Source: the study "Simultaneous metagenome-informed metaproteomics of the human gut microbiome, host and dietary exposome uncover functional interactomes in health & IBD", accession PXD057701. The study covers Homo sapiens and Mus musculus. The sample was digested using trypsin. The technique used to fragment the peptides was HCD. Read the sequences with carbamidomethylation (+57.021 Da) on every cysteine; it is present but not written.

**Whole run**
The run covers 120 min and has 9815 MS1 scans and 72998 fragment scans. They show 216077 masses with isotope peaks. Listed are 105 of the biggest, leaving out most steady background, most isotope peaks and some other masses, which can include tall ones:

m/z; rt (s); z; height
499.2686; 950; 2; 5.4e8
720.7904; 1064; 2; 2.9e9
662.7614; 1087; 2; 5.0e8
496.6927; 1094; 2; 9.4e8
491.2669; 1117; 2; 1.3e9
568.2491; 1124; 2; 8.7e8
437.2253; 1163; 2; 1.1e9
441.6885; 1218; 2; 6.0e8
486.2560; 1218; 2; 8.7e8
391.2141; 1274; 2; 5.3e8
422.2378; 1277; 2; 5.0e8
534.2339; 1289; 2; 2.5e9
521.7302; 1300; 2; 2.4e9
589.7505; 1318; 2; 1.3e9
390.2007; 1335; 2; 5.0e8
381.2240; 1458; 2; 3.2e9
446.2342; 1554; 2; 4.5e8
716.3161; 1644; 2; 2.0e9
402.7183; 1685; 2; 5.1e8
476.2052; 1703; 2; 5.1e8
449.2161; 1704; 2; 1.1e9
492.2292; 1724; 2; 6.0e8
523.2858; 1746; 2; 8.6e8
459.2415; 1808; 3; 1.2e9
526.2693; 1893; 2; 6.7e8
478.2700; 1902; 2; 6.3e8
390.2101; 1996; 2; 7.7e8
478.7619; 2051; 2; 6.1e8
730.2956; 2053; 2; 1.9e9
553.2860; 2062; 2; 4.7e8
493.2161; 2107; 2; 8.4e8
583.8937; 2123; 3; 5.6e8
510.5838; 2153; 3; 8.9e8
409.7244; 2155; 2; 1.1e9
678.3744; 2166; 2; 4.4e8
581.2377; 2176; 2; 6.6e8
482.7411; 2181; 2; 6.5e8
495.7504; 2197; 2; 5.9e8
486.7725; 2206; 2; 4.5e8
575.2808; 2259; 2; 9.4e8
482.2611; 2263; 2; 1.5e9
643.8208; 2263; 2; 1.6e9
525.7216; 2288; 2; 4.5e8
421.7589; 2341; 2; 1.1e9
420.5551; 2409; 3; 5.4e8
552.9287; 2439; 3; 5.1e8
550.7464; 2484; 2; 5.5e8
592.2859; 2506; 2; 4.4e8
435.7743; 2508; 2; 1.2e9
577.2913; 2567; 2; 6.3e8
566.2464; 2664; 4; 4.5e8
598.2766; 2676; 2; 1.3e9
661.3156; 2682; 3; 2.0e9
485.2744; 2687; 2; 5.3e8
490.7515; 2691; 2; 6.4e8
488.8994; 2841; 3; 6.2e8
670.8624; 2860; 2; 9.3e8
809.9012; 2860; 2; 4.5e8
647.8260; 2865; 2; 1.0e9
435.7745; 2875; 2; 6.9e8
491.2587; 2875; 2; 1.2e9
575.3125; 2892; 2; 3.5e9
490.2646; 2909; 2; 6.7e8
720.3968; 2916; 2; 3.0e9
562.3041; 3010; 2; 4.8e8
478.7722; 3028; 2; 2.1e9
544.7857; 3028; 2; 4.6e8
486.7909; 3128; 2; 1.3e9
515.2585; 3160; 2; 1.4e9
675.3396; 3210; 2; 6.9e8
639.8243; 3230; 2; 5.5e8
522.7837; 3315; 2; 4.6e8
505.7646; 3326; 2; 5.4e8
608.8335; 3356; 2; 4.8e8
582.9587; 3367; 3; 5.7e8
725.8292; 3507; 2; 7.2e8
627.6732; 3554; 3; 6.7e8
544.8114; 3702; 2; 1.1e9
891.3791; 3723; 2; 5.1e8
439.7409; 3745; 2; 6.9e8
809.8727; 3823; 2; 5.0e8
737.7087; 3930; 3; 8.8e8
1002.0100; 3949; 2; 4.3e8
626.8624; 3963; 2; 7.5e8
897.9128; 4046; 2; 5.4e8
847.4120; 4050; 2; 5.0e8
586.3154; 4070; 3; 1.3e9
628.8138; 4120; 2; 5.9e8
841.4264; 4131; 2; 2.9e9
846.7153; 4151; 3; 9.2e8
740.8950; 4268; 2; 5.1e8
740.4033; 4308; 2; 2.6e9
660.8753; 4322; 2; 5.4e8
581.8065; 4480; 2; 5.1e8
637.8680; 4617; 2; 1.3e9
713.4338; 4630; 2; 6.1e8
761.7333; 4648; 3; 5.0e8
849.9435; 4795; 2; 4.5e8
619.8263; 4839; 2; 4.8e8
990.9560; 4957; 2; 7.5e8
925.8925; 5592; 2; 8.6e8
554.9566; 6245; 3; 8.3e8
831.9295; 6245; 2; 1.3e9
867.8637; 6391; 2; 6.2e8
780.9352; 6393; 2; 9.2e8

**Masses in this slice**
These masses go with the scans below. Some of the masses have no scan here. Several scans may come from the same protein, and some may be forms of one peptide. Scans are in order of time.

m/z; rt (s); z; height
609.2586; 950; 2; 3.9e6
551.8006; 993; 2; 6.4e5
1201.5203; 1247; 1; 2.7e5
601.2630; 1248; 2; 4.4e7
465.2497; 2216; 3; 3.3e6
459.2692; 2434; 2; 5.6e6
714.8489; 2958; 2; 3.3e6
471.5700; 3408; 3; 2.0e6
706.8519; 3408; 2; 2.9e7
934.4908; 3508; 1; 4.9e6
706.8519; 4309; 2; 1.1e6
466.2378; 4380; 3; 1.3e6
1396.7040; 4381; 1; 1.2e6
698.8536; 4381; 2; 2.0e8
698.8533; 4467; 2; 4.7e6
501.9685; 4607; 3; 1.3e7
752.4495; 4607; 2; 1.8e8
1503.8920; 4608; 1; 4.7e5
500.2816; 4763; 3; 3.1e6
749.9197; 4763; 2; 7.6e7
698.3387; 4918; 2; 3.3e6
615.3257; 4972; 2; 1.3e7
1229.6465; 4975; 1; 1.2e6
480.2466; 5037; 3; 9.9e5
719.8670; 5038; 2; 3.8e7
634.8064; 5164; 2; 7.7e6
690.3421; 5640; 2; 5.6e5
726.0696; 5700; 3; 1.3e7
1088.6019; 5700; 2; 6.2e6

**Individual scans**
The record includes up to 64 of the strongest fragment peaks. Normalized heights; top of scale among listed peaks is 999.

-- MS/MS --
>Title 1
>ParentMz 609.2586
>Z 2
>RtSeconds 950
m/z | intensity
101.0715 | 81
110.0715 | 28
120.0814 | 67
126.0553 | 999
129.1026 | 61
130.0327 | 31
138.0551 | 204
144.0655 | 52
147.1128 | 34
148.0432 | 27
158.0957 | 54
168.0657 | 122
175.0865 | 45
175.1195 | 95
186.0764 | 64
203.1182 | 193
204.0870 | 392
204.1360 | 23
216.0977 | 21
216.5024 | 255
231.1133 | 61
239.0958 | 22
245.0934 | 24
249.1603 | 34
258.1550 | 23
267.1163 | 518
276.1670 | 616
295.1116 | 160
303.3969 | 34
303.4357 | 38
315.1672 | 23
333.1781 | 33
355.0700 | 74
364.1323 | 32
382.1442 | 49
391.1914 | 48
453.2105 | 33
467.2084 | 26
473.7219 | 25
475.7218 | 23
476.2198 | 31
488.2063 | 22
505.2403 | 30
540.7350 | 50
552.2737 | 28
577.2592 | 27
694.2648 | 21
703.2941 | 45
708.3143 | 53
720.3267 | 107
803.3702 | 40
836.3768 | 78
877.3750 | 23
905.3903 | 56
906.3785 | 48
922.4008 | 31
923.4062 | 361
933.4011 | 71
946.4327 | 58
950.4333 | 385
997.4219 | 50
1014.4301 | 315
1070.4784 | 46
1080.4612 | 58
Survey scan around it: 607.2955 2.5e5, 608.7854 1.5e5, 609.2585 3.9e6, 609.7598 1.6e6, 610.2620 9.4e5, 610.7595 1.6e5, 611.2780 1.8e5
Top hit: M[Oxidation]FSQN[HexNAc]DTR (85%); alternatively anything else (15%)
Annotated peaks: 101.0715 Q immonium | 120.0814 F immonium | 175.1195 y1 | 231.1133 b2-CH4SO | 258.1550 y2-H2O | 267.1163 a2 | 276.1670 y2 | 295.1116 b2 | 364.1323 b3-H2O | 382.1442 b3 | 391.1914 y3 | 577.2592 parent-CH4SO 2+ | 708.3143 y4 | 836.3768 y5 | 905.3903 y6-H2O | 906.3785 y6-NH3 | 923.4062 y6 | 1070.4784 y7

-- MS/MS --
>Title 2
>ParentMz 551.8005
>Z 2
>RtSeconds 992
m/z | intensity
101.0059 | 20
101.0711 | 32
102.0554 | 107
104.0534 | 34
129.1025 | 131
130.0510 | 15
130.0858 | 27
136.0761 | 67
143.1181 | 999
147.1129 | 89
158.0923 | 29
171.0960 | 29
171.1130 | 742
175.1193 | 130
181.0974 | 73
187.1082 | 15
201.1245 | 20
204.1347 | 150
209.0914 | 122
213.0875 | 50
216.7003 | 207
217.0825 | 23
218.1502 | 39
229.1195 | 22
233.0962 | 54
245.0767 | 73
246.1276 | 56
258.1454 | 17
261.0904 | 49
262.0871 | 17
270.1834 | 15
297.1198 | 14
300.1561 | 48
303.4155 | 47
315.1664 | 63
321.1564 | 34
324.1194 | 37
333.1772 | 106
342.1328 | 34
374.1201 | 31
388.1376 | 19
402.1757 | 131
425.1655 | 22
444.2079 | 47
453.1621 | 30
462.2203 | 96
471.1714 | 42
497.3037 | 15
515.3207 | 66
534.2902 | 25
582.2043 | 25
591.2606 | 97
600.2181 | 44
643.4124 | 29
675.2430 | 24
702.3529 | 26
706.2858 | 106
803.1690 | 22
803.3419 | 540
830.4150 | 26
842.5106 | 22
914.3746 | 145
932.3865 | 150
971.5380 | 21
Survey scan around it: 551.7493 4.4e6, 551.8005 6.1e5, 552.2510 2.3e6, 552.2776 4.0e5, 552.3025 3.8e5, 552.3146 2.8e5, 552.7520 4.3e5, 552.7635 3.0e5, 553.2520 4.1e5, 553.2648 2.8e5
Top hit: no confident match

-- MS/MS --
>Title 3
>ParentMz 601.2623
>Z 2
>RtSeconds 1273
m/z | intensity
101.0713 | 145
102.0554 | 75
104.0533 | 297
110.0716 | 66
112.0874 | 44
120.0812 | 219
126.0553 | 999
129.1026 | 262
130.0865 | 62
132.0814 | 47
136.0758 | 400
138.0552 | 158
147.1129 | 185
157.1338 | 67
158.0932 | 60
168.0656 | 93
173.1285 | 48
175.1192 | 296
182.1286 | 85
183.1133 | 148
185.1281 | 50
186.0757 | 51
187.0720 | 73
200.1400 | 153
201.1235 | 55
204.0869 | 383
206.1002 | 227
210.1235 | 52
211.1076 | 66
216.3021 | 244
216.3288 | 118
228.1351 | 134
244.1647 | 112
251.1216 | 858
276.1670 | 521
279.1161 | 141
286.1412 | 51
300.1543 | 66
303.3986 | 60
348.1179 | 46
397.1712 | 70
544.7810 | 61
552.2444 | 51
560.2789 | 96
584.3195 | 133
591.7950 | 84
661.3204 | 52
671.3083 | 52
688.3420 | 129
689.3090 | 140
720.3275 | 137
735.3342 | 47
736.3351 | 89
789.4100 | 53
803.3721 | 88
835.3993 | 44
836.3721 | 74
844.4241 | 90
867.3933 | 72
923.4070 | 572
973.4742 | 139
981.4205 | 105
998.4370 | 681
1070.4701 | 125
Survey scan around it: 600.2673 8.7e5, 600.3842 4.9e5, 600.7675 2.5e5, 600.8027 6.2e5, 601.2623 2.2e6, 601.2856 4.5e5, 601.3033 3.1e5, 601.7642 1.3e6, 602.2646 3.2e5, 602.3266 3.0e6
Compared with scan 1, this peptide measures about 15.99 Da lighter. Recurring here: scan 1's y1, y2, y5, y6 and y7. Shifted by that mass: scan 1's b2 to 279.1161.
Top hit: MFSQN[HexNAc]DTR (85%); alternatively anything else (15%)
Annotated peaks: 101.0713 Q immonium | 104.0533 M immonium | 112.0874 R-NH3 immonium | 120.0812 F immonium | 158.0932 y1-NH3 | 175.1192 y1 | 251.1216 a2 | 276.1670 y2 | 279.1161 b2 | 836.3721 y5 | 923.4070 y6 | 1070.4701 y7

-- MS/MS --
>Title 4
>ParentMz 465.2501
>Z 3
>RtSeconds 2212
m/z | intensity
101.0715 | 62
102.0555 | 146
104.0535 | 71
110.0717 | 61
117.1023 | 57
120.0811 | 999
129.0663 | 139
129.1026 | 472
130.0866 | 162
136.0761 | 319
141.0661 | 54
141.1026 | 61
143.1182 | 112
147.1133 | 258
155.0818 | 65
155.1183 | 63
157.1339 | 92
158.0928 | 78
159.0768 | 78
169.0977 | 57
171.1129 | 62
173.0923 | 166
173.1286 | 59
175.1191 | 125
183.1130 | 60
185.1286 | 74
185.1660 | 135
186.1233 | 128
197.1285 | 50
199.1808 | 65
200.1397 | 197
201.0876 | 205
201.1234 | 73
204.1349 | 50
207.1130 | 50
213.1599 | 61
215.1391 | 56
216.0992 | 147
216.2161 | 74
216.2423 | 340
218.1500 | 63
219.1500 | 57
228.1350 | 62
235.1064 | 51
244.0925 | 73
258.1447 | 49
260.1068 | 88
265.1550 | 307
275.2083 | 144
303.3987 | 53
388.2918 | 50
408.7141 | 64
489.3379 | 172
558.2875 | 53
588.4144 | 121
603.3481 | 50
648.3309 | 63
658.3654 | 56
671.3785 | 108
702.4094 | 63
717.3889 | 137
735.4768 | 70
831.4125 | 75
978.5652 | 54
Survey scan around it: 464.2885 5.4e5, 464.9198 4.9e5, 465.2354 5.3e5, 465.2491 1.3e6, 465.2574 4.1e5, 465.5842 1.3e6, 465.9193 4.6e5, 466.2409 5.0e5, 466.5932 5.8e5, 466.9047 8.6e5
Top hit: TNAENEFVTIKK (99%)
Annotated peaks: 102.0555 E immonium | 120.0811 F immonium | 129.1026 y1-H2O | 130.0866 y1-NH3 | 147.1133 y1 | 216.0992 b2 | 275.2083 y2 | 388.2918 y3 | 489.3379 y4 | 588.4144 y5 | 735.4768 y6 | 978.5652 y8

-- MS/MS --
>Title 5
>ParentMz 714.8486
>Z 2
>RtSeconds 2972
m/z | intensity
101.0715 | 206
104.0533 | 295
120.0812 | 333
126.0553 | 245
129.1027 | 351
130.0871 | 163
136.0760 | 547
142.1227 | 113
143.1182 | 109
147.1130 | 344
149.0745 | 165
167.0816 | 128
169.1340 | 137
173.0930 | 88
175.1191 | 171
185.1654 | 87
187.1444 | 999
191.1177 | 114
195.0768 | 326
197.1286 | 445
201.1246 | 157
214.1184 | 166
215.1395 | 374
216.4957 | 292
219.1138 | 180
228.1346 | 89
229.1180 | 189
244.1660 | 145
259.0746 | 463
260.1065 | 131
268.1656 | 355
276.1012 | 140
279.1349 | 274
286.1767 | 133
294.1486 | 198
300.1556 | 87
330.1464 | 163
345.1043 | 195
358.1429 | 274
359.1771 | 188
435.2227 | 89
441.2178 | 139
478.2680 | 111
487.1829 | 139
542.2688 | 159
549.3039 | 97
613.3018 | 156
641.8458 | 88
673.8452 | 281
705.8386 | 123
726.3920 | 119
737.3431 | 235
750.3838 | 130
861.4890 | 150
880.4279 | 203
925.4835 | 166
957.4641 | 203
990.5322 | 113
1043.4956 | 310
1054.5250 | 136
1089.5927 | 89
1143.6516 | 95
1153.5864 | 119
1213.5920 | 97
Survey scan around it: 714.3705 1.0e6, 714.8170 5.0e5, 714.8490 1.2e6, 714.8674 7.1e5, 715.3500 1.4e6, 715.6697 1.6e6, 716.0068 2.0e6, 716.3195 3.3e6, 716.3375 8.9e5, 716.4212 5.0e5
Top hit: QM[Oxidation]VEAQLATFM[Oxidation]K (99%)
Annotated peaks: 101.0715 a1 | 104.0533 M immonium | 120.0812 F immonium | 129.1027 y1-H2O | 130.0871 y1-NH3 | 147.1130 y1 | 259.0746 b2-NH3 | 268.1656 internal LAT-H2O | 276.1012 b2 | 286.1767 internal LAT | 294.1486 y2 | 300.1556 internal VEA | 358.1429 b3-NH3 | 441.2178 y3 | 478.2680 y4-CH4SO | 487.1829 b4-NH3 | 542.2688 y4 | 549.3039 y5-CH4SO | 613.3018 y5 | 705.8386 parent-H2O 2+ | 726.3920 y6 | 861.4890 y8-CH4SO | 925.4835 y8 | 990.5322 y9-CH4SO | 1054.5250 y9 | 1089.5927 y10-CH4SO | 1153.5864 y10

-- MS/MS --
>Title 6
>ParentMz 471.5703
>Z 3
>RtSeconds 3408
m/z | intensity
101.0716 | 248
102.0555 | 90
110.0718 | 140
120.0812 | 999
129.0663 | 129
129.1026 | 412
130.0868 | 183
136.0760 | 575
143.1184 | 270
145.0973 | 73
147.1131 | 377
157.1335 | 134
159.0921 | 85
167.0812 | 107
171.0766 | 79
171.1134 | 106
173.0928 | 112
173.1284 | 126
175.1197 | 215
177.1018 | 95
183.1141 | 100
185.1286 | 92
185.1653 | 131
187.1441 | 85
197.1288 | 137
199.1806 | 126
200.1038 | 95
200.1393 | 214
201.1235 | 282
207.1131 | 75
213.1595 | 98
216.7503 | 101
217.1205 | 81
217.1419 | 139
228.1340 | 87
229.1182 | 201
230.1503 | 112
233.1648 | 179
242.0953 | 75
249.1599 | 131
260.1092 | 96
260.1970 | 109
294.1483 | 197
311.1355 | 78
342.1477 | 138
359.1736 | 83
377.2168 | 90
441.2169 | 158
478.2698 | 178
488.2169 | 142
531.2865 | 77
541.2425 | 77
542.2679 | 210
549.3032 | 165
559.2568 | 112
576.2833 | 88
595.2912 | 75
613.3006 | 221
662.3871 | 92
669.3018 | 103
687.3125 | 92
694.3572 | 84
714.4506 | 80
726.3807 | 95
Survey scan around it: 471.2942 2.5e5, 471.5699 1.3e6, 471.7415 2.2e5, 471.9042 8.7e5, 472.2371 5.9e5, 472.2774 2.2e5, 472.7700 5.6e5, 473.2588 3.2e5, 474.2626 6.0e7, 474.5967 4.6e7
Relative to scan 5, the neutral mass is about 15.99 Da lighter. Shared peaks include that scan's y1, y2, y3, y4, y5 and y6. Moved by the same mass: scan 5's b2 to 260.1092.
Top hit: QMVEAQLATFM[Oxidation]K (99%)
Annotated peaks: 101.0716 a1 | 102.0555 E immonium | 120.0812 F immonium | 129.1026 y1-H2O | 130.0868 y1-NH3 | 147.1131 y1 | 230.1503 y2-CH4SO | 242.0953 b2-H2O | 260.1092 b2 | 294.1483 y2 | 342.1477 b3-NH3 | 359.1736 b3 | 377.2168 y3-CH4SO | 441.2169 y3 | 478.2698 y4-CH4SO | 488.2169 b4 | 541.2425 b5-H2O | 542.2679 y4 | 549.3032 y5-CH4SO | 559.2568 b5 | 595.2912 y5-H2O | 613.3006 y5 | 662.3871 y6-CH4SO | 669.3018 b6-H2O | 687.3125 b6 | 726.3807 y6

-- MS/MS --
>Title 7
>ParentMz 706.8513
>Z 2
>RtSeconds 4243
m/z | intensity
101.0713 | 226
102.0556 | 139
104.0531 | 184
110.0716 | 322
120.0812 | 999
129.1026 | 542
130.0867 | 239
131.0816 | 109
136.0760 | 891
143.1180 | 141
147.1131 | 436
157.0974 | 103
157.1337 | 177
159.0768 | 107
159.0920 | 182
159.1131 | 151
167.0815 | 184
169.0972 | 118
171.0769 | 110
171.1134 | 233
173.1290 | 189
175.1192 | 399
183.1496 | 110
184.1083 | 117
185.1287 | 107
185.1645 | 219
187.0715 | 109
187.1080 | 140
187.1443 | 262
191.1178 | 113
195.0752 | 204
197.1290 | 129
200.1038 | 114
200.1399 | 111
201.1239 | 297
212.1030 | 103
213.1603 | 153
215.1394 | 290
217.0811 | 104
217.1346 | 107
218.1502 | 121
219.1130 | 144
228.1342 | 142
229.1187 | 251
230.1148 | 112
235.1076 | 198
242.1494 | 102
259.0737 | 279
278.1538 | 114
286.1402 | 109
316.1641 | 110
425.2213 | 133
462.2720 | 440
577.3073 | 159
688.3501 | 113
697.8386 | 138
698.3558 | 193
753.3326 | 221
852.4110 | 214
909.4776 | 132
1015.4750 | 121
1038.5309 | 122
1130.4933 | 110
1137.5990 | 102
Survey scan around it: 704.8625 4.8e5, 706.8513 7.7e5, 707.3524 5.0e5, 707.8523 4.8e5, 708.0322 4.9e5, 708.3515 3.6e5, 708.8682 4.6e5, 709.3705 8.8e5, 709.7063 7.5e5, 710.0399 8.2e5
Relative to scan 5, this peptide measures about 15.99 Da lighter. Shared peaks include that scan's y1. Moved by the same mass: scan 5's y2 to 278.1538, y3 to 425.2213, y9 to 1038.5309, y10 to 1137.5990.
Top hit: QM[Oxidation]VEAQLATFMK (99%)
Annotated peaks: 101.0713 a1 | 102.0556 E immonium | 104.0531 M immonium | 120.0812 F immonium | 129.1026 y1-H2O | 130.0867 y1-NH3 | 147.1131 y1 | 212.1030 b2-CH4SO | 259.0737 b2-NH3 | 278.1538 y2 | 425.2213 y3 | 697.8386 parent-H2O 2+ | 1038.5309 y9 | 1137.5990 y10

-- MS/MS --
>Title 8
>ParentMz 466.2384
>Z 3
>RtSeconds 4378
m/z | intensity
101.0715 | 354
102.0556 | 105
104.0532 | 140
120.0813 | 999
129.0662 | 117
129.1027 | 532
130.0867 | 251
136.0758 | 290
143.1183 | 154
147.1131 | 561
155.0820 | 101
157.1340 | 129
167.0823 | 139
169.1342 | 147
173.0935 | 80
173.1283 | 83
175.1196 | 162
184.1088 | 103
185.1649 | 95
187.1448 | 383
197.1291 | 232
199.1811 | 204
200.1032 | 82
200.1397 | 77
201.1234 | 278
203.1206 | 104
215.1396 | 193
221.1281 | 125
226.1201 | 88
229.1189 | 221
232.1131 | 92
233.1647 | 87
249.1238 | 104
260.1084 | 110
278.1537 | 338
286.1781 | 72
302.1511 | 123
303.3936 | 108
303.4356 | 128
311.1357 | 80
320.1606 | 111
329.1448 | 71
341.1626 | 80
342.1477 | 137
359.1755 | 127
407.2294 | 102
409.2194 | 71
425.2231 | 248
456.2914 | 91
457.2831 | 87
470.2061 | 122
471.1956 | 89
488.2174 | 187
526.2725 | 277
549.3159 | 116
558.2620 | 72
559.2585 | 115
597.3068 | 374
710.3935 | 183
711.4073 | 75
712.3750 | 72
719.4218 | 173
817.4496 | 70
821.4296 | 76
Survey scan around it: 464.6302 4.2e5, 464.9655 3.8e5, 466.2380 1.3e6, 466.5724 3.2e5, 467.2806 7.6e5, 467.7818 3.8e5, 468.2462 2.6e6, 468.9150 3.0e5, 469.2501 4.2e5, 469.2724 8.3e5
Relative to scan 7, the neutral mass is about 15.99 Da lighter. The peaks in common include scan 7's y1, y2 and y3.
Top hit: QMVEAQLATFMK (99%)
Annotated peaks: 101.0715 a1 | 102.0556 E immonium | 104.0532 M immonium | 120.0813 F immonium | 129.1027 y1-H2O | 130.0867 y1-NH3 | 147.1131 y1 | 155.0820 internal AT-H2O | 173.0935 internal AT | 200.1032 internal AQ | 201.1234 internal VE-CO | 221.1281 internal TF-CO | 229.1189 internal VE | 232.1131 a2 | 249.1238 internal TF | 260.1084 b2 | 278.1537 y2 | 286.1781 internal LAT | 302.1511 internal ATF-H2O | 311.1357 internal EAQ-H2O | 320.1606 internal ATF | 329.1448 internal EAQ | 341.1626 b3-H2O | 342.1477 b3-NH3 | 359.1755 b3 | 425.2231 y3 | 470.2061 b4-H2O | 471.1956 b4-NH3 | 488.2174 b4 | 526.2725 y4 | 559.2585 b5 | 597.3068 y5 | 710.3935 y6 | 821.4296 y7-NH3

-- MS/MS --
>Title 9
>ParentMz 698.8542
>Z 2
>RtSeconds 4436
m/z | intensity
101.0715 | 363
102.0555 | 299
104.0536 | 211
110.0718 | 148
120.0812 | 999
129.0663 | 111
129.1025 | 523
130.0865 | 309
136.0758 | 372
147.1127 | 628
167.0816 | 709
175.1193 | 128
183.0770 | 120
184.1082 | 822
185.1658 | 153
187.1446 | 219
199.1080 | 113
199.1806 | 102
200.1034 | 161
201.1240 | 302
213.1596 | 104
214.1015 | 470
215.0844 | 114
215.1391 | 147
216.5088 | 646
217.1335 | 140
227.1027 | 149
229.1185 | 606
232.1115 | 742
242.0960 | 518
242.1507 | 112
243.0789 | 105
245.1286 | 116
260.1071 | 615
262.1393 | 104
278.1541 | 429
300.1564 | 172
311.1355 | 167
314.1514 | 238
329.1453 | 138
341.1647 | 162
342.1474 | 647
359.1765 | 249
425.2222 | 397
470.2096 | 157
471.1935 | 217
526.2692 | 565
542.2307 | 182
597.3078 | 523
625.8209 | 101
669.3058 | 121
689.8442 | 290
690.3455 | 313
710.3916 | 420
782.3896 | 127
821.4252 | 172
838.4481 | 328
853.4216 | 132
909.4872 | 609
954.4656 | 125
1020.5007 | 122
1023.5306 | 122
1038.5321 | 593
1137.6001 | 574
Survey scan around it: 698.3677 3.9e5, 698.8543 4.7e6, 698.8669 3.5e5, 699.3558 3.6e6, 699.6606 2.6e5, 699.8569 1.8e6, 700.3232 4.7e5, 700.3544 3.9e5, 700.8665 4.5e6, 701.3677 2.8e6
Same neutral mass as scan 8, in a different charge state. The peaks in common include that scan's b2, b3, y1, y2, y3, y4, y5 and y6.
Top hit: QMVEAQLATFMK (99%)
Annotated peaks: 101.0715 a1 | 102.0555 E immonium | 104.0536 M immonium | 120.0812 F immonium | 129.1025 y1-H2O | 130.0865 y1-NH3 | 147.1127 y1 | 200.1034 internal AQ | 201.1240 internal VE-CO | 229.1185 internal VE | 232.1115 a2 | 242.0960 b2-H2O | 242.1507 internal QL | 243.0789 b2-NH3 | 260.1071 b2 | 278.1541 y2 | 300.1564 internal VEA | 311.1355 internal EAQ-H2O | 329.1453 internal EAQ | 341.1647 b3-H2O | 342.1474 b3-NH3 | 359.1765 b3 | 425.2222 y3 | 470.2096 b4-H2O | 471.1935 b4-NH3 | 526.2692 y4 | 542.2307 b5-NH3 | 597.3078 y5 | 625.8209 y11-H2O 2+ | 669.3058 b6-H2O | 689.8442 parent-H2O 2+ | 690.3455 parent-NH3 2+ | 710.3916 y6 | 782.3896 b7-H2O | 821.4252 y7-NH3 | 838.4481 y7 | 853.4216 b8-H2O | 909.4872 y8 | 954.4656 b9-H2O | 1038.5321 y9 | 1137.6001 y10

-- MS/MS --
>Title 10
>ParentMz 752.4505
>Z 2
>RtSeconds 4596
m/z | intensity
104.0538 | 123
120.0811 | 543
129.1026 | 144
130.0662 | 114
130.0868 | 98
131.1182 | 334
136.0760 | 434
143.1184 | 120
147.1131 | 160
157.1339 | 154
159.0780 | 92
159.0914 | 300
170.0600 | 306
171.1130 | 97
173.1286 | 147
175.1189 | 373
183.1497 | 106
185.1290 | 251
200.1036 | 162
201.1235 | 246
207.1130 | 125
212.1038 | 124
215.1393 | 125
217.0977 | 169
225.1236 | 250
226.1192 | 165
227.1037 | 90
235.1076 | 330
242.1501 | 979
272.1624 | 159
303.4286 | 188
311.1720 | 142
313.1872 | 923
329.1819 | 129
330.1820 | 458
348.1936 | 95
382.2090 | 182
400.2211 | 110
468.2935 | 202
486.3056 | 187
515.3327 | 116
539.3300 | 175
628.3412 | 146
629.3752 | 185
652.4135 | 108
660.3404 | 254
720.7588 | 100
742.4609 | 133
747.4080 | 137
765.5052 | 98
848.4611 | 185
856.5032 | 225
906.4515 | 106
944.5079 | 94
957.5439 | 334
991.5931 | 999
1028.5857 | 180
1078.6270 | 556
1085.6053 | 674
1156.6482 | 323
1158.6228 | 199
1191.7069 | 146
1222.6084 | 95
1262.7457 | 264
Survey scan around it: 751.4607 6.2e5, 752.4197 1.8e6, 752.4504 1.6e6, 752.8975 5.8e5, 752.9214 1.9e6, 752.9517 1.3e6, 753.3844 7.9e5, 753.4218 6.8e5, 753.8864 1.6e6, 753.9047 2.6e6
Top hit: LQALSPELLAPVPR (99%)
Annotated peaks: 175.1189 y1 | 225.1236 b2-NH3 | 242.1501 b2 | 272.1624 internal ALS | 313.1872 b3 | 400.2211 internal QALS | 468.2935 y4 | 539.3300 y5 | 652.4135 y6 | 765.5052 y7 | 991.5931 y9 | 1078.6270 y10 | 1191.7069 y11 | 1262.7457 y12
Probably mixed in: FSLAGATNLNGGLLR/2 at m/z 752.42, with 235.1076 b2 | 348.1936 b3 | 515.3327 y5 | 629.3752 y6 | 742.4609 y7 | 856.5032 y8 | 957.5439 y9 | 1028.5857 y10 | 1085.6053 y11 | 1156.6482 y12

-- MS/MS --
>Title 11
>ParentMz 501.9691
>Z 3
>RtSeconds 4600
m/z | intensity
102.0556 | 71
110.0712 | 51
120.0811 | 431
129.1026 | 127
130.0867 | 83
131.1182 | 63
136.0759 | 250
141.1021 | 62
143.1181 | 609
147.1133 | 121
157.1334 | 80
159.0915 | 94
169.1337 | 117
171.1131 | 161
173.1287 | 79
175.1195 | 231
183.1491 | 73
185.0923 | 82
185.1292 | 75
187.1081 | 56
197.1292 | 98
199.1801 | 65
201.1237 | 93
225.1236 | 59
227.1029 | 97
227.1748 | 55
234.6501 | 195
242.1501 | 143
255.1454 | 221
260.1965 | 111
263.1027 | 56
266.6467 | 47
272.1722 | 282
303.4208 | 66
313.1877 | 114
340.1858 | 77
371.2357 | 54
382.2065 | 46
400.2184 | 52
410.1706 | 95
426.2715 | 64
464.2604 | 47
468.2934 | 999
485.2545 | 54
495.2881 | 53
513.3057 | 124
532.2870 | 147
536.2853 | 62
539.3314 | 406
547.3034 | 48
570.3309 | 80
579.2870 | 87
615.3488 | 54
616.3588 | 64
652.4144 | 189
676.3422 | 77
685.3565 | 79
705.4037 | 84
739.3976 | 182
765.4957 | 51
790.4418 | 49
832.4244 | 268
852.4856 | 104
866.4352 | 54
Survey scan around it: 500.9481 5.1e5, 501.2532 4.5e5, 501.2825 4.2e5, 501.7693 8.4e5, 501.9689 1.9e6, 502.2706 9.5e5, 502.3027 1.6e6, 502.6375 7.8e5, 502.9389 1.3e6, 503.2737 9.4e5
The same neutral mass as scan 10, in a different charge state and at about the same time. The peaks in common include scan 10's b2, b3, y1, y4, y5, y6 and y7.
Top hit: LQALSPELLAPVPR (99%)
Annotated peaks: 102.0556 E immonium | 157.1334 internal AL-CO | 169.1337 internal PV-CO | 173.1287 internal LS-CO | 175.1195 y1 | 185.0923 internal SP | 185.1292 internal AL | 197.1292 internal PV | 199.1801 internal LL-CO | 201.1237 internal LS | 225.1236 b2-NH3 | 227.1029 internal PE | 227.1748 internal LL | 234.6501 y4 2+ | 242.1501 b2 | 255.1454 y2-NH3 | 272.1722 y2 | 313.1877 b3 | 340.1858 internal PEL | 400.2184 internal QALS | 426.2715 b4 | 468.2934 y4 | 495.2881 b5-H2O | 513.3057 b5 | 539.3314 y5 | 652.4144 y6 | 739.3976 b7 | 765.4957 y7 | 852.4856 b8

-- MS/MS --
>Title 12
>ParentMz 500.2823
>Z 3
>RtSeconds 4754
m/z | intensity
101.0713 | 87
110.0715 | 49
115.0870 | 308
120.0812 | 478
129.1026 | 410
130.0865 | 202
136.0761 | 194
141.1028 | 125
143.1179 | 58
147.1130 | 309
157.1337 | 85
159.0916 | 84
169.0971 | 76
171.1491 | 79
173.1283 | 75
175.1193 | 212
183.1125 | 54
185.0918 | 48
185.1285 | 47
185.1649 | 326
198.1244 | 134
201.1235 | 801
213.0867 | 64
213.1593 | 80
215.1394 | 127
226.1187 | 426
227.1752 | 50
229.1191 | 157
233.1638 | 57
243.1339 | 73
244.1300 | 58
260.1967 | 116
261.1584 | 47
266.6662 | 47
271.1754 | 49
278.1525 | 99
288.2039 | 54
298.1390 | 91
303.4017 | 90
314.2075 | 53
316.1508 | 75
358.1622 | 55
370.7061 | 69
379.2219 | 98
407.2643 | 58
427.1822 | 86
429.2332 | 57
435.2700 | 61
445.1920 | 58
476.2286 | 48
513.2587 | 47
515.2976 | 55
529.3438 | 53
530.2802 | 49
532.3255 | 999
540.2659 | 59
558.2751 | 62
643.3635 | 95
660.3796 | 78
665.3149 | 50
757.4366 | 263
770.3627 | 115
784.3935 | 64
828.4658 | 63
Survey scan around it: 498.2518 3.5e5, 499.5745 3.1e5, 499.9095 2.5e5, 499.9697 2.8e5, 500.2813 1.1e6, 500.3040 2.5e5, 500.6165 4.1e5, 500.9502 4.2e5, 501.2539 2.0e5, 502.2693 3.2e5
Top hit: LEDSLLAPQPFLR (99%)
Annotated peaks: 101.0713 Q immonium | 120.0812 F immonium | 175.1193 y1 | 215.1394 a2 | 243.1339 b2 | 266.6662 y4 2+ | 271.1754 y2-NH3 | 288.2039 y2 | 298.1390 internal DSL-H2O | 314.2075 internal SLL | 316.1508 internal DSL | 358.1622 b3 | 370.7061 y6-NH3 2+ | 379.2219 y6 2+ | 427.1822 b4-H2O | 429.2332 internal DSLL | 435.2700 y3 | 445.1920 b4 | 515.2976 y4-NH3 | 530.2802 a5 | 532.3255 y4 | 540.2659 b5-H2O | 558.2751 b5 | 643.3635 y5-NH3 | 660.3796 y5 | 757.4366 y6 | 828.4658 y7

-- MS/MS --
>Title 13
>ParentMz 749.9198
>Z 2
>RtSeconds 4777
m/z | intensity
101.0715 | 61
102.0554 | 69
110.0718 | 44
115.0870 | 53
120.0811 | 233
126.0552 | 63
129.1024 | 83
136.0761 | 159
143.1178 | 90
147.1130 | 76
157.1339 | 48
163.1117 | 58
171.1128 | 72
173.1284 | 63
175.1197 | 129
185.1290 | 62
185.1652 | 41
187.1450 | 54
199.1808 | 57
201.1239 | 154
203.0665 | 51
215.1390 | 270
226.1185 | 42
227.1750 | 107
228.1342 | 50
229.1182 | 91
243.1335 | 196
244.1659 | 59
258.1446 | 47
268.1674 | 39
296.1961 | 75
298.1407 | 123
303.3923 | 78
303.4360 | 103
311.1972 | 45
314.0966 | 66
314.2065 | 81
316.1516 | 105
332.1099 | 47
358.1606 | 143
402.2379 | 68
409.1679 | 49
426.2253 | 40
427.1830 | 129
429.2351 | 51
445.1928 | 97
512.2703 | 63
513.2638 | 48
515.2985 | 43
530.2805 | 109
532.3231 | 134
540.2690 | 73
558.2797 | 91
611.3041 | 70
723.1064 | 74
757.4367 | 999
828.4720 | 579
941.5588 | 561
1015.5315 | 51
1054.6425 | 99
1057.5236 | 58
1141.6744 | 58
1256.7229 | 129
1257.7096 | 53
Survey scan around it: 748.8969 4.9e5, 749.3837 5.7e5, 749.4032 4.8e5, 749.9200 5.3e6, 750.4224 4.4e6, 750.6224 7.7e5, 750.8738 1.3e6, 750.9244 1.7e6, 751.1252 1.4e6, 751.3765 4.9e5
The same neutral mass as scan 12, in a different charge state and at about the same time. Shared peaks include scan 12's b2, b3, b4, b5, y1, y4, y6 and y7.
Top hit: LEDSLLAPQPFLR (99%)
Annotated peaks: 101.0715 Q immonium | 102.0554 E immonium | 120.0811 F immonium | 157.1339 internal LA-CO | 173.1284 internal SL-CO | 175.1197 y1 | 185.1290 internal LA | 199.1808 internal LL-CO | 201.1239 internal SL | 203.0665 internal DS | 215.1390 a2 | 226.1185 internal PQ | 227.1750 internal LL | 243.1335 b2 | 296.1961 internal SLL-H2O | 298.1407 internal DSL-H2O | 314.0966 internal EDS-H2O | 314.2065 internal SLL | 316.1516 internal DSL | 332.1099 internal EDS | 358.1606 b3 | 427.1830 b4-H2O | 429.2351 internal DSLL | 445.1928 b4 | 515.2985 y4-NH3 | 530.2805 a5 | 532.3231 y4 | 540.2690 b5-H2O | 558.2797 b5 | 757.4367 y6 | 828.4720 y7 | 941.5588 y8 | 1054.6425 y9 | 1141.6744 y10

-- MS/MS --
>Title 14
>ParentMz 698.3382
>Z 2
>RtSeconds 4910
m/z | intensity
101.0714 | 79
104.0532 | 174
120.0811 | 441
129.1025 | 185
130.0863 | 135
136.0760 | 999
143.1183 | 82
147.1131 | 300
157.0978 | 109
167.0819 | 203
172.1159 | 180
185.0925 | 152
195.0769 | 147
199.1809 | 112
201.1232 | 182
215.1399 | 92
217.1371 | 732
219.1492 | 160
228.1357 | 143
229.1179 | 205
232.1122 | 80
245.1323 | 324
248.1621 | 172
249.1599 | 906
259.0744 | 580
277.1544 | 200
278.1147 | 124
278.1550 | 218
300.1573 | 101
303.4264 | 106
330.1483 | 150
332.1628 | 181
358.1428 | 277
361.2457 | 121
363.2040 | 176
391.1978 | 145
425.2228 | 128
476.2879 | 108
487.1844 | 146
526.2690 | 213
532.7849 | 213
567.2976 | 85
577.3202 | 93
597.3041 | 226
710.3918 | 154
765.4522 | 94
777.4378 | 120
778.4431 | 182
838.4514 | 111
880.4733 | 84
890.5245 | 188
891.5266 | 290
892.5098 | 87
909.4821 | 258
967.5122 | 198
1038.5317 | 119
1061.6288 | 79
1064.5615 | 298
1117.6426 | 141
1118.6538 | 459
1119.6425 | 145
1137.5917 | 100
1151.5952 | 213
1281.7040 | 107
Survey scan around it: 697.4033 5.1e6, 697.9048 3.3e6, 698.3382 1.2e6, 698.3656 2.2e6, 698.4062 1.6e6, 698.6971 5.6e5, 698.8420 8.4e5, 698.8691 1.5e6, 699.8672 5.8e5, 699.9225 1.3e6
Against scan 7, the neutral mass is about 17.03 Da lighter. Recurring here: that scan's y1, y2, y3, y9 and y10.
Top hit: [Gln->pyro-Glu]-QM[Oxidation]VEAQLATFMK (99%)
Annotated peaks: 101.0714 Q immonium | 104.0532 M immonium | 120.0811 F immonium | 129.1025 y1-H2O | 130.0863 y1-NH3 | 147.1131 y1 | 195.0769 b2-CH4SO | 259.0744 b2 | 278.1550 y2 | 300.1573 internal VEA | 330.1483 a3 | 358.1428 b3 | 425.2228 y3 | 487.1844 b4 | 526.2690 y4 | 597.3041 y5 | 710.3918 y6 | 838.4514 y7 | 909.4821 y8 | 1038.5317 y9 | 1137.5917 y10
Probably mixed in: IYGGILSLSEITK/2 at m/z 697.40, with 248.1621 y2 | 277.1544 b2 | 361.2457 y3 | 391.1978 b4 | 577.3202 y5 | 777.4378 y7 | 890.5245 y8 | 1117.6426 y11

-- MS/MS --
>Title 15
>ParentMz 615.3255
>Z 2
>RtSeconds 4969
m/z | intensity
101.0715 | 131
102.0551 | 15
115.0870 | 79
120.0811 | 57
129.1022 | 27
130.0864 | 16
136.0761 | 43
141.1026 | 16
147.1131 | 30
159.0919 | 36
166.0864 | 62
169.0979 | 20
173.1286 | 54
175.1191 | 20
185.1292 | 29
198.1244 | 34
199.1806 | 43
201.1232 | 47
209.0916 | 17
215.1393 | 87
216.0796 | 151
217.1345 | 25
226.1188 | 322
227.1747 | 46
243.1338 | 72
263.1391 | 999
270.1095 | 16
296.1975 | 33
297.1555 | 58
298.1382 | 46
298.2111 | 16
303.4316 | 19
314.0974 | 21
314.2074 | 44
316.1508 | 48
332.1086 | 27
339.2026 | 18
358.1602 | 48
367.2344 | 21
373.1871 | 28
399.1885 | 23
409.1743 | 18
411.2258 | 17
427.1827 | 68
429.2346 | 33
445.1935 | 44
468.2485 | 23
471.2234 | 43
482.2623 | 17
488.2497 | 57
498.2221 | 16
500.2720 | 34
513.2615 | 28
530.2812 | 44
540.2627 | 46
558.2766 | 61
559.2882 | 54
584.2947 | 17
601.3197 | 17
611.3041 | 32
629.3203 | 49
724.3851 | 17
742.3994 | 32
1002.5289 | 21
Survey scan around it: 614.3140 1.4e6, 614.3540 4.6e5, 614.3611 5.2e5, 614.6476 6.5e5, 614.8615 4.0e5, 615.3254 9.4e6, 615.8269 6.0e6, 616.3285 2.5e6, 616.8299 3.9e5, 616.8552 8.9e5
Relative to scan 13, this peptide measures about 269.19 Da lighter. Recurring here: scan 13's b2, b3, b4 and b5. Shifted by that mass: that scan's y4 to 263.1391 (y2 here), y6 to 488.2497 (y4 here), y7 to 559.2882 (y5 here).
Top hit: LEDSLLAPQPF (99%)
Annotated peaks: 101.0715 Q immonium | 102.0551 E immonium | 120.0811 F immonium | 141.1026 internal AP-CO | 166.0864 y1 | 169.0979 internal AP | 173.1286 internal SL-CO | 185.1292 internal LA | 198.1244 internal PQ-CO | 199.1806 internal LL-CO | 201.1232 internal SL | 215.1393 a2 | 226.1188 internal PQ | 227.1747 internal LL | 243.1338 b2 | 263.1391 y2 | 296.1975 internal SLL-H2O | 297.1555 internal APQ | 298.1382 internal DSL-H2O | 298.2111 internal LLA | 314.0974 internal EDS-H2O | 314.2074 internal SLL | 316.1508 internal DSL | 332.1086 internal EDS | 358.1602 b3 | 373.1871 y3-H2O | 427.1827 b4-H2O | 429.2346 internal DSLL | 445.1935 b4 | 471.2234 y4-NH3 | 488.2497 y4 | 530.2812 a5 | 540.2627 b5-H2O | 558.2766 b5 | 559.2882 y5 | 724.3851 b7-H2O | 742.3994 b7

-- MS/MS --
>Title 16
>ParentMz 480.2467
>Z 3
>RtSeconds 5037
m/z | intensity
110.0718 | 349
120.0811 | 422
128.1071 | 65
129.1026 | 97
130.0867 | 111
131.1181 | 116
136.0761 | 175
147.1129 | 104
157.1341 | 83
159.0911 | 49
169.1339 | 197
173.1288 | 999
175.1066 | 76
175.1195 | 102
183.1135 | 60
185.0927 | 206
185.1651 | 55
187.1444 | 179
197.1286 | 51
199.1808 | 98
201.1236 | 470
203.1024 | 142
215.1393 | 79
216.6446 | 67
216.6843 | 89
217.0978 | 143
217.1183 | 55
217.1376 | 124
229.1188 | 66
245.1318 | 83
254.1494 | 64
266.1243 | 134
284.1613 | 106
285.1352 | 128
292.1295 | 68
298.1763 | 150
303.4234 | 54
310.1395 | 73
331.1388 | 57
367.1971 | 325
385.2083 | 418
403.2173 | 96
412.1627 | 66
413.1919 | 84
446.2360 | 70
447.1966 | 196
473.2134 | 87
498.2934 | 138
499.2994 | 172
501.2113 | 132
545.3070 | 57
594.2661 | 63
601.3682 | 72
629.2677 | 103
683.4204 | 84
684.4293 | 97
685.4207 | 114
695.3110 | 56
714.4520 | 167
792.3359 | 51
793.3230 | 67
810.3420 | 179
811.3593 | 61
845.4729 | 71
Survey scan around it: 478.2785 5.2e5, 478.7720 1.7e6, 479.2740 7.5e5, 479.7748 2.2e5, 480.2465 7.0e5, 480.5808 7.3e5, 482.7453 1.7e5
Top hit: SITTIIDTFHQY (99%)
Annotated peaks: 110.0718 H immonium | 120.0811 F immonium | 136.0761 Y immonium | 173.1288 a2 | 175.1066 internal TT-CO | 183.1135 b2-H2O | 185.0927 internal TT-H2O | 187.1444 internal IT-CO | 197.1286 internal IT-H2O | 201.1236 b2 | 203.1024 internal TT | 215.1393 internal IT | 229.1188 internal ID | 266.1243 internal HQ | 284.1613 b3-H2O | 285.1352 internal FH | 292.1295 y2-H2O | 310.1395 y2 | 385.2083 b4-H2O | 403.2173 b4 | 413.1919 internal FHQ | 447.1966 y3 | 498.2934 b5-H2O | 501.2113 internal DTFH | 594.2661 y4 | 695.3110 y5 | 792.3359 y6-H2O | 793.3230 y6-NH3 | 810.3420 y6 | 845.4729 b8

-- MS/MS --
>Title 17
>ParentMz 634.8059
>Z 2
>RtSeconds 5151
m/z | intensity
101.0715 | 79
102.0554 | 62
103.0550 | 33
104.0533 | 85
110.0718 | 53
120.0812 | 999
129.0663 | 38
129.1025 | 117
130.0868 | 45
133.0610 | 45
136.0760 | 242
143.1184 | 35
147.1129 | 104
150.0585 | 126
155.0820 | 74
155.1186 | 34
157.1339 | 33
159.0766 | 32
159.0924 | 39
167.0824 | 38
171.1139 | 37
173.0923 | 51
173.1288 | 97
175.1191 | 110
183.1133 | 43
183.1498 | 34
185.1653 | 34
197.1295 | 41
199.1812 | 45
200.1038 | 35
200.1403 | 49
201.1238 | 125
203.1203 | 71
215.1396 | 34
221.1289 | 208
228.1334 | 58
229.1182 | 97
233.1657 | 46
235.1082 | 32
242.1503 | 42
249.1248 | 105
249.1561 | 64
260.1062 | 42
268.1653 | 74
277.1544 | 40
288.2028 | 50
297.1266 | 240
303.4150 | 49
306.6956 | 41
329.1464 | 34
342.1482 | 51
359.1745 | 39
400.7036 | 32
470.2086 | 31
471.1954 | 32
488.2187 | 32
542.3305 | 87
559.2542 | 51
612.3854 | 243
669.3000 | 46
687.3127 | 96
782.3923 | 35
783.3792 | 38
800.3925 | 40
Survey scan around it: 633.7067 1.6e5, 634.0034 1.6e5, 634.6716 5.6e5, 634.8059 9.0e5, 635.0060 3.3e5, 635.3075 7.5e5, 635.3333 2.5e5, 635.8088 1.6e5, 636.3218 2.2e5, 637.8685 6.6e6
Relative to scan 8, the neutral mass is about 128.10 Da lighter. Recurring here: scan 8's b2, b3, b4 and b5. Shifted by that mass: scan 8's y2 to 150.0585 (y1 here), y3 to 297.1266 (y2 here).
Top hit: QMVEAQLATFM (99%)
Annotated peaks: 101.0715 a1 | 102.0554 E immonium | 104.0533 M immonium | 120.0812 F immonium | 150.0585 y1 | 260.1062 b2 | 297.1266 y2 | 329.1464 internal EAQ | 342.1482 b3-NH3 | 359.1745 b3 | 470.2086 b4-H2O | 471.1954 b4-NH3 | 488.2187 b4 | 559.2542 b5 | 669.3000 b6-H2O | 687.3127 b6 | 782.3923 b7-H2O | 800.3925 b7

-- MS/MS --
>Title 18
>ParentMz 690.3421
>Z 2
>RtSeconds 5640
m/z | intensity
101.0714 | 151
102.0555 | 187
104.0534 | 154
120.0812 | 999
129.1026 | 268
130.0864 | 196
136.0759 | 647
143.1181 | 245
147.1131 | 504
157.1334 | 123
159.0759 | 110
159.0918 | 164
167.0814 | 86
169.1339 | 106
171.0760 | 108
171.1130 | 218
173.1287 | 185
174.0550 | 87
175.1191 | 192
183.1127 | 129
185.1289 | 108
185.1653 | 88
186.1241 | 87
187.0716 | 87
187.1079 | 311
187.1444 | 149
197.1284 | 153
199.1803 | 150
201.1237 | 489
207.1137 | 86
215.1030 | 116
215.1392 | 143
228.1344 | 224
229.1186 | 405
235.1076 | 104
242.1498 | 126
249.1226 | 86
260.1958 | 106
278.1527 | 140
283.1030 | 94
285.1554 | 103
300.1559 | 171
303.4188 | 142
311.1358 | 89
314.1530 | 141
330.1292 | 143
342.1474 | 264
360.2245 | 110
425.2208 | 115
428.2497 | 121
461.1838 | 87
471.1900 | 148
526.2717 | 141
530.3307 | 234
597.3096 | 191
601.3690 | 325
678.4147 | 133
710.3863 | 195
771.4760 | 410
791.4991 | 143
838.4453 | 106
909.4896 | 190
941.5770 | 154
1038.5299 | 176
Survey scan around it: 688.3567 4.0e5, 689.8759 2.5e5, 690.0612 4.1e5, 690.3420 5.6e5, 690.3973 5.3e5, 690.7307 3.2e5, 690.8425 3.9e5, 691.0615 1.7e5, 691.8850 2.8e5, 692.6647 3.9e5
Relative to scan 14, this peptide measures about 15.99 Da lighter. Recurring here: that scan's y2, y3, y4, y5, y6, y7, y8 and y9. Moved by the same mass: scan 14's b3 to 342.1474, b4 to 471.1900.
Top hit: [Gln->pyro-Glu]-QMVEAQLATFMK (99%)
Annotated peaks: 101.0714 Q immonium | 102.0555 E immonium | 104.0534 M immonium | 120.0812 F immonium | 129.1026 y1-H2O | 130.0864 y1-NH3 | 147.1131 y1 | 278.1527 y2 | 300.1559 internal VEA | 314.1530 a3 | 342.1474 b3 | 425.2208 y3 | 471.1900 b4 | 526.2717 y4 | 597.3096 y5 | 710.3863 y6 | 838.4453 y7 | 909.4896 y8 | 1038.5299 y9

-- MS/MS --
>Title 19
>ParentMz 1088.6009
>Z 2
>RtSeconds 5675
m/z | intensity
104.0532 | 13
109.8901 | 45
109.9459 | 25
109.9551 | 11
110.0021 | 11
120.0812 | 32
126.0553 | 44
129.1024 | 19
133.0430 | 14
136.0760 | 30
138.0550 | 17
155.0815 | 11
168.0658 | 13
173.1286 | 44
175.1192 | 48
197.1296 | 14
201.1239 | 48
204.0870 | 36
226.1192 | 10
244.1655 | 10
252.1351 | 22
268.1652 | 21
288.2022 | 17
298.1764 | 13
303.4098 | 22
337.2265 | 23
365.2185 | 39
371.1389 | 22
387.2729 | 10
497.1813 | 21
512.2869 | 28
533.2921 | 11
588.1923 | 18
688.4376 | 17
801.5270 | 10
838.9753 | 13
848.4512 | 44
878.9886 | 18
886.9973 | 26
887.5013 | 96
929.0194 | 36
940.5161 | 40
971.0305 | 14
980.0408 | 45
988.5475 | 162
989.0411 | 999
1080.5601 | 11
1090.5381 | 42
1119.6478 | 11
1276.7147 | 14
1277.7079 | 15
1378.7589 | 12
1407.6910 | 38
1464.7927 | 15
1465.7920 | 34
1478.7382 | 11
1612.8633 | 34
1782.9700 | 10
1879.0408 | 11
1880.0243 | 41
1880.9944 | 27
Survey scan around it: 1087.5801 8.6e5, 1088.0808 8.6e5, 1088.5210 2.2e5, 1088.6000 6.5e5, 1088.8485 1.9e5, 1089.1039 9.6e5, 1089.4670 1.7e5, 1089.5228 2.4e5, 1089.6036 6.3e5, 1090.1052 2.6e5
Top hit: SLPPGLFSTSAN[HexNAc]LSTLVLR (75%); alternatively SLPPGLFSTS[HexNAc]ANLSTLVLR (15%)
Annotated peaks (first sequence): 120.0812 F immonium | 173.1286 a2 | 175.1192 y1 | 201.1239 b2 | 288.2022 y2 | 298.1764 b3 | 387.2729 y3 | 688.4376 y6 | 801.5270 y7 | 988.5475 y17 2+ | 1276.7147 y10 | 1277.7079 y10 iso1 | 1464.7927 y12 | 1879.0408 y16

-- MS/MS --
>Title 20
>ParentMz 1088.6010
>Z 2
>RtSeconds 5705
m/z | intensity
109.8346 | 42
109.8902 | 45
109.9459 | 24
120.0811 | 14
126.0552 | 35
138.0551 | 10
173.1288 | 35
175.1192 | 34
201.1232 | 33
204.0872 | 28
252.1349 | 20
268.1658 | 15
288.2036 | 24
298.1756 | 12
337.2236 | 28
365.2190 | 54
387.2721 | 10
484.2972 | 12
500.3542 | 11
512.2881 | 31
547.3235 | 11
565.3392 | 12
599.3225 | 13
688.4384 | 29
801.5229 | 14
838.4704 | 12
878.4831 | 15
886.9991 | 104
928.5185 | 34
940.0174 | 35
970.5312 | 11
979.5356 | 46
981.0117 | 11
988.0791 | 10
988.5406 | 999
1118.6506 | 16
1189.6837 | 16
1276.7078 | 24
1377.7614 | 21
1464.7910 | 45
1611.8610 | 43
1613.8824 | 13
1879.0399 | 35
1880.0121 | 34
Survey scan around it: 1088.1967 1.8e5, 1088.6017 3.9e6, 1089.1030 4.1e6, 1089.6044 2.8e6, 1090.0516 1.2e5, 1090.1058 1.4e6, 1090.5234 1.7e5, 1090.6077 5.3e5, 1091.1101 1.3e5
Top hit: SLPPGLFSTSAN[HexNAc]LSTLVLR (90%)
Annotated peaks: 120.0811 F immonium | 173.1288 a2 | 175.1192 y1 | 201.1232 b2 | 252.1349 internal PPG | 268.1658 internal PGL | 288.2036 y2 | 298.1756 b3 | 365.2190 internal LPPG | 387.2721 y3 | 500.3542 y4 | 512.2881 internal PPGLF | 547.3235 b6-H2O | 565.3392 b6 | 599.3225 internal PPGLFS | 688.4384 y6 | 801.5229 y7 | 940.0174 y16 2+ | 979.5356 y17-H2O 2+ | 988.5406 y17 2+ | 1118.6506 y8 | 1189.6837 y9 | 1276.7078 y10 | 1377.7614 y11 | 1464.7910 y12 | 1611.8610 y13 | 1879.0399 y16

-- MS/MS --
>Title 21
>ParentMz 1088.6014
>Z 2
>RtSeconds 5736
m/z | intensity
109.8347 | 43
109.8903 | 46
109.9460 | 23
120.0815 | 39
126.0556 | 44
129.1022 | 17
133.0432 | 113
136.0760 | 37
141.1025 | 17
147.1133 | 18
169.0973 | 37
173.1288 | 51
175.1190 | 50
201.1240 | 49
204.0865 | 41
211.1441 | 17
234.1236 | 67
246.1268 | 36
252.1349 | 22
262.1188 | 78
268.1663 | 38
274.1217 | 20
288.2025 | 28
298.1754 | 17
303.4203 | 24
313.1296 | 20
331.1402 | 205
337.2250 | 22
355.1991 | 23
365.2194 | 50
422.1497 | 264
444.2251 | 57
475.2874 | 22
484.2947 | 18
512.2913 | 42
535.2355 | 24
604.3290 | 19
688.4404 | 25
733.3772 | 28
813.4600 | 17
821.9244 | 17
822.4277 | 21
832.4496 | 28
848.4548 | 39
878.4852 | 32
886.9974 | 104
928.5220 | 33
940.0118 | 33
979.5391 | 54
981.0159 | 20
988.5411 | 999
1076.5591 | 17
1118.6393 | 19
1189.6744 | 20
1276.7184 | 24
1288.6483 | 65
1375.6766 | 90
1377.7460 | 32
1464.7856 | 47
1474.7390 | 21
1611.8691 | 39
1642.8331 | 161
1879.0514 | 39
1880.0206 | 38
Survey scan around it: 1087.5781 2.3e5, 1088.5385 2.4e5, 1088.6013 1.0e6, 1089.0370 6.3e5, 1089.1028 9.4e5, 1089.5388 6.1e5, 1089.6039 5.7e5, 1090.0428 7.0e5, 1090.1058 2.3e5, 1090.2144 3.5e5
Same precursor as scan 20. Shared peaks include scan 20's y9, y10, y11, y12, y13, y16, y16 2+ and y17 2+.
Top hit: SLPPGLFSTSAN[HexNAc]LSTLVLR (90%)
Annotated peaks: 120.0815 F immonium | 173.1288 a2 | 175.1190 y1 | 201.1240 b2 | 211.1441 internal LP | 252.1349 internal PPG | 268.1663 internal PGL | 288.2025 y2 | 298.1754 b3 | 365.2194 internal LPPG | 688.4404 y6 | 940.0118 y16 2+ | 979.5391 y17-H2O 2+ | 988.5411 y17 2+ | 1118.6393 y8 | 1189.6744 y9 | 1276.7184 y10 | 1375.6766 b12 | 1377.7460 y11 | 1464.7856 y12 | 1611.8691 y13 | 1879.0514 y16

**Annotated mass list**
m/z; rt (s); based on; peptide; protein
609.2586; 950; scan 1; M[Oxidation]FSQN[HexNAc]DTR; Lrg1
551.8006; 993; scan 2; unlabelled; -
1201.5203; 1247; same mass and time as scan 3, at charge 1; MFSQN[HexNAc]DTR; Lrg1
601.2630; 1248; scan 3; MFSQN[HexNAc]DTR; Lrg1
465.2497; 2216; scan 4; TNAENEFVTIKK; KRT1 (or a close relative)
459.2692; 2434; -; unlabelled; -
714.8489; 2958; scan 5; QM[Oxidation]VEAQLATFM[Oxidation]K; S100a9
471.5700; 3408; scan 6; QMVEAQLATFM[Oxidation]K; S100a9
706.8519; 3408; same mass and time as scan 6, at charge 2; QMVEAQLATFM[Oxidation]K; S100a9
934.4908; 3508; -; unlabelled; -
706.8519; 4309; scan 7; QM[Oxidation]VEAQLATFMK; S100a9
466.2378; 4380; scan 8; QMVEAQLATFMK; S100a9
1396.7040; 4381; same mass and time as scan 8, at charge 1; QMVEAQLATFMK; S100a9
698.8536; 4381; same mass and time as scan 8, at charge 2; QMVEAQLATFMK; S100a9
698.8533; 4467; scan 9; QMVEAQLATFMK; S100a9
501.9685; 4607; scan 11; LQALSPELLAPVPR; Lrg1
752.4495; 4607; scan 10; LQALSPELLAPVPR; Lrg1
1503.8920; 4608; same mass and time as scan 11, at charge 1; LQALSPELLAPVPR; Lrg1
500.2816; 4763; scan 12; LEDSLLAPQPFLR; Lrg1
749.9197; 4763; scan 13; LEDSLLAPQPFLR; Lrg1
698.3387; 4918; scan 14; [Gln->pyro-Glu]-QM[Oxidation]VEAQLATFMK; S100a9
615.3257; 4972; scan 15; LEDSLLAPQPF; Lrg1
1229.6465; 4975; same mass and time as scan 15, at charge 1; LEDSLLAPQPF; Lrg1
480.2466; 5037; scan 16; SITTIIDTFHQY; S100a9
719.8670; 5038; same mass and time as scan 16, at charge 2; SITTIIDTFHQY; S100a9
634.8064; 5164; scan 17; QMVEAQLATFM; S100a9
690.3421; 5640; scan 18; [Gln->pyro-Glu]-QMVEAQLATFMK; S100a9
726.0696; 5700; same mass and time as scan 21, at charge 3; SLPPGLFSTSAN[HexNAc]LSTLVLR; Lrg1
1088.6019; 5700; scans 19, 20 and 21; SLPPGLFSTSAN[HexNAc]LSTLVLR; Lrg1

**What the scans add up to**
- Scans 1, 3, 10, 11, 12, 13, 15, 19, 20 and 21: 5 peptides of Leucine-rich HEV glycoprotein (Lrg1, Q91XL1, Mus musculus). These scans cover residues 97-110, 123-141, 220-232 and 314-321 of its 342 residues.
- Scans 5, 6, 7, 8, 9, 14, 16, 17 and 18: 3 peptides of Protein S100-A9 (S100a9, P31725, Mus musculus). These scans cover residues 12-23 and 40-51 of its 113 residues.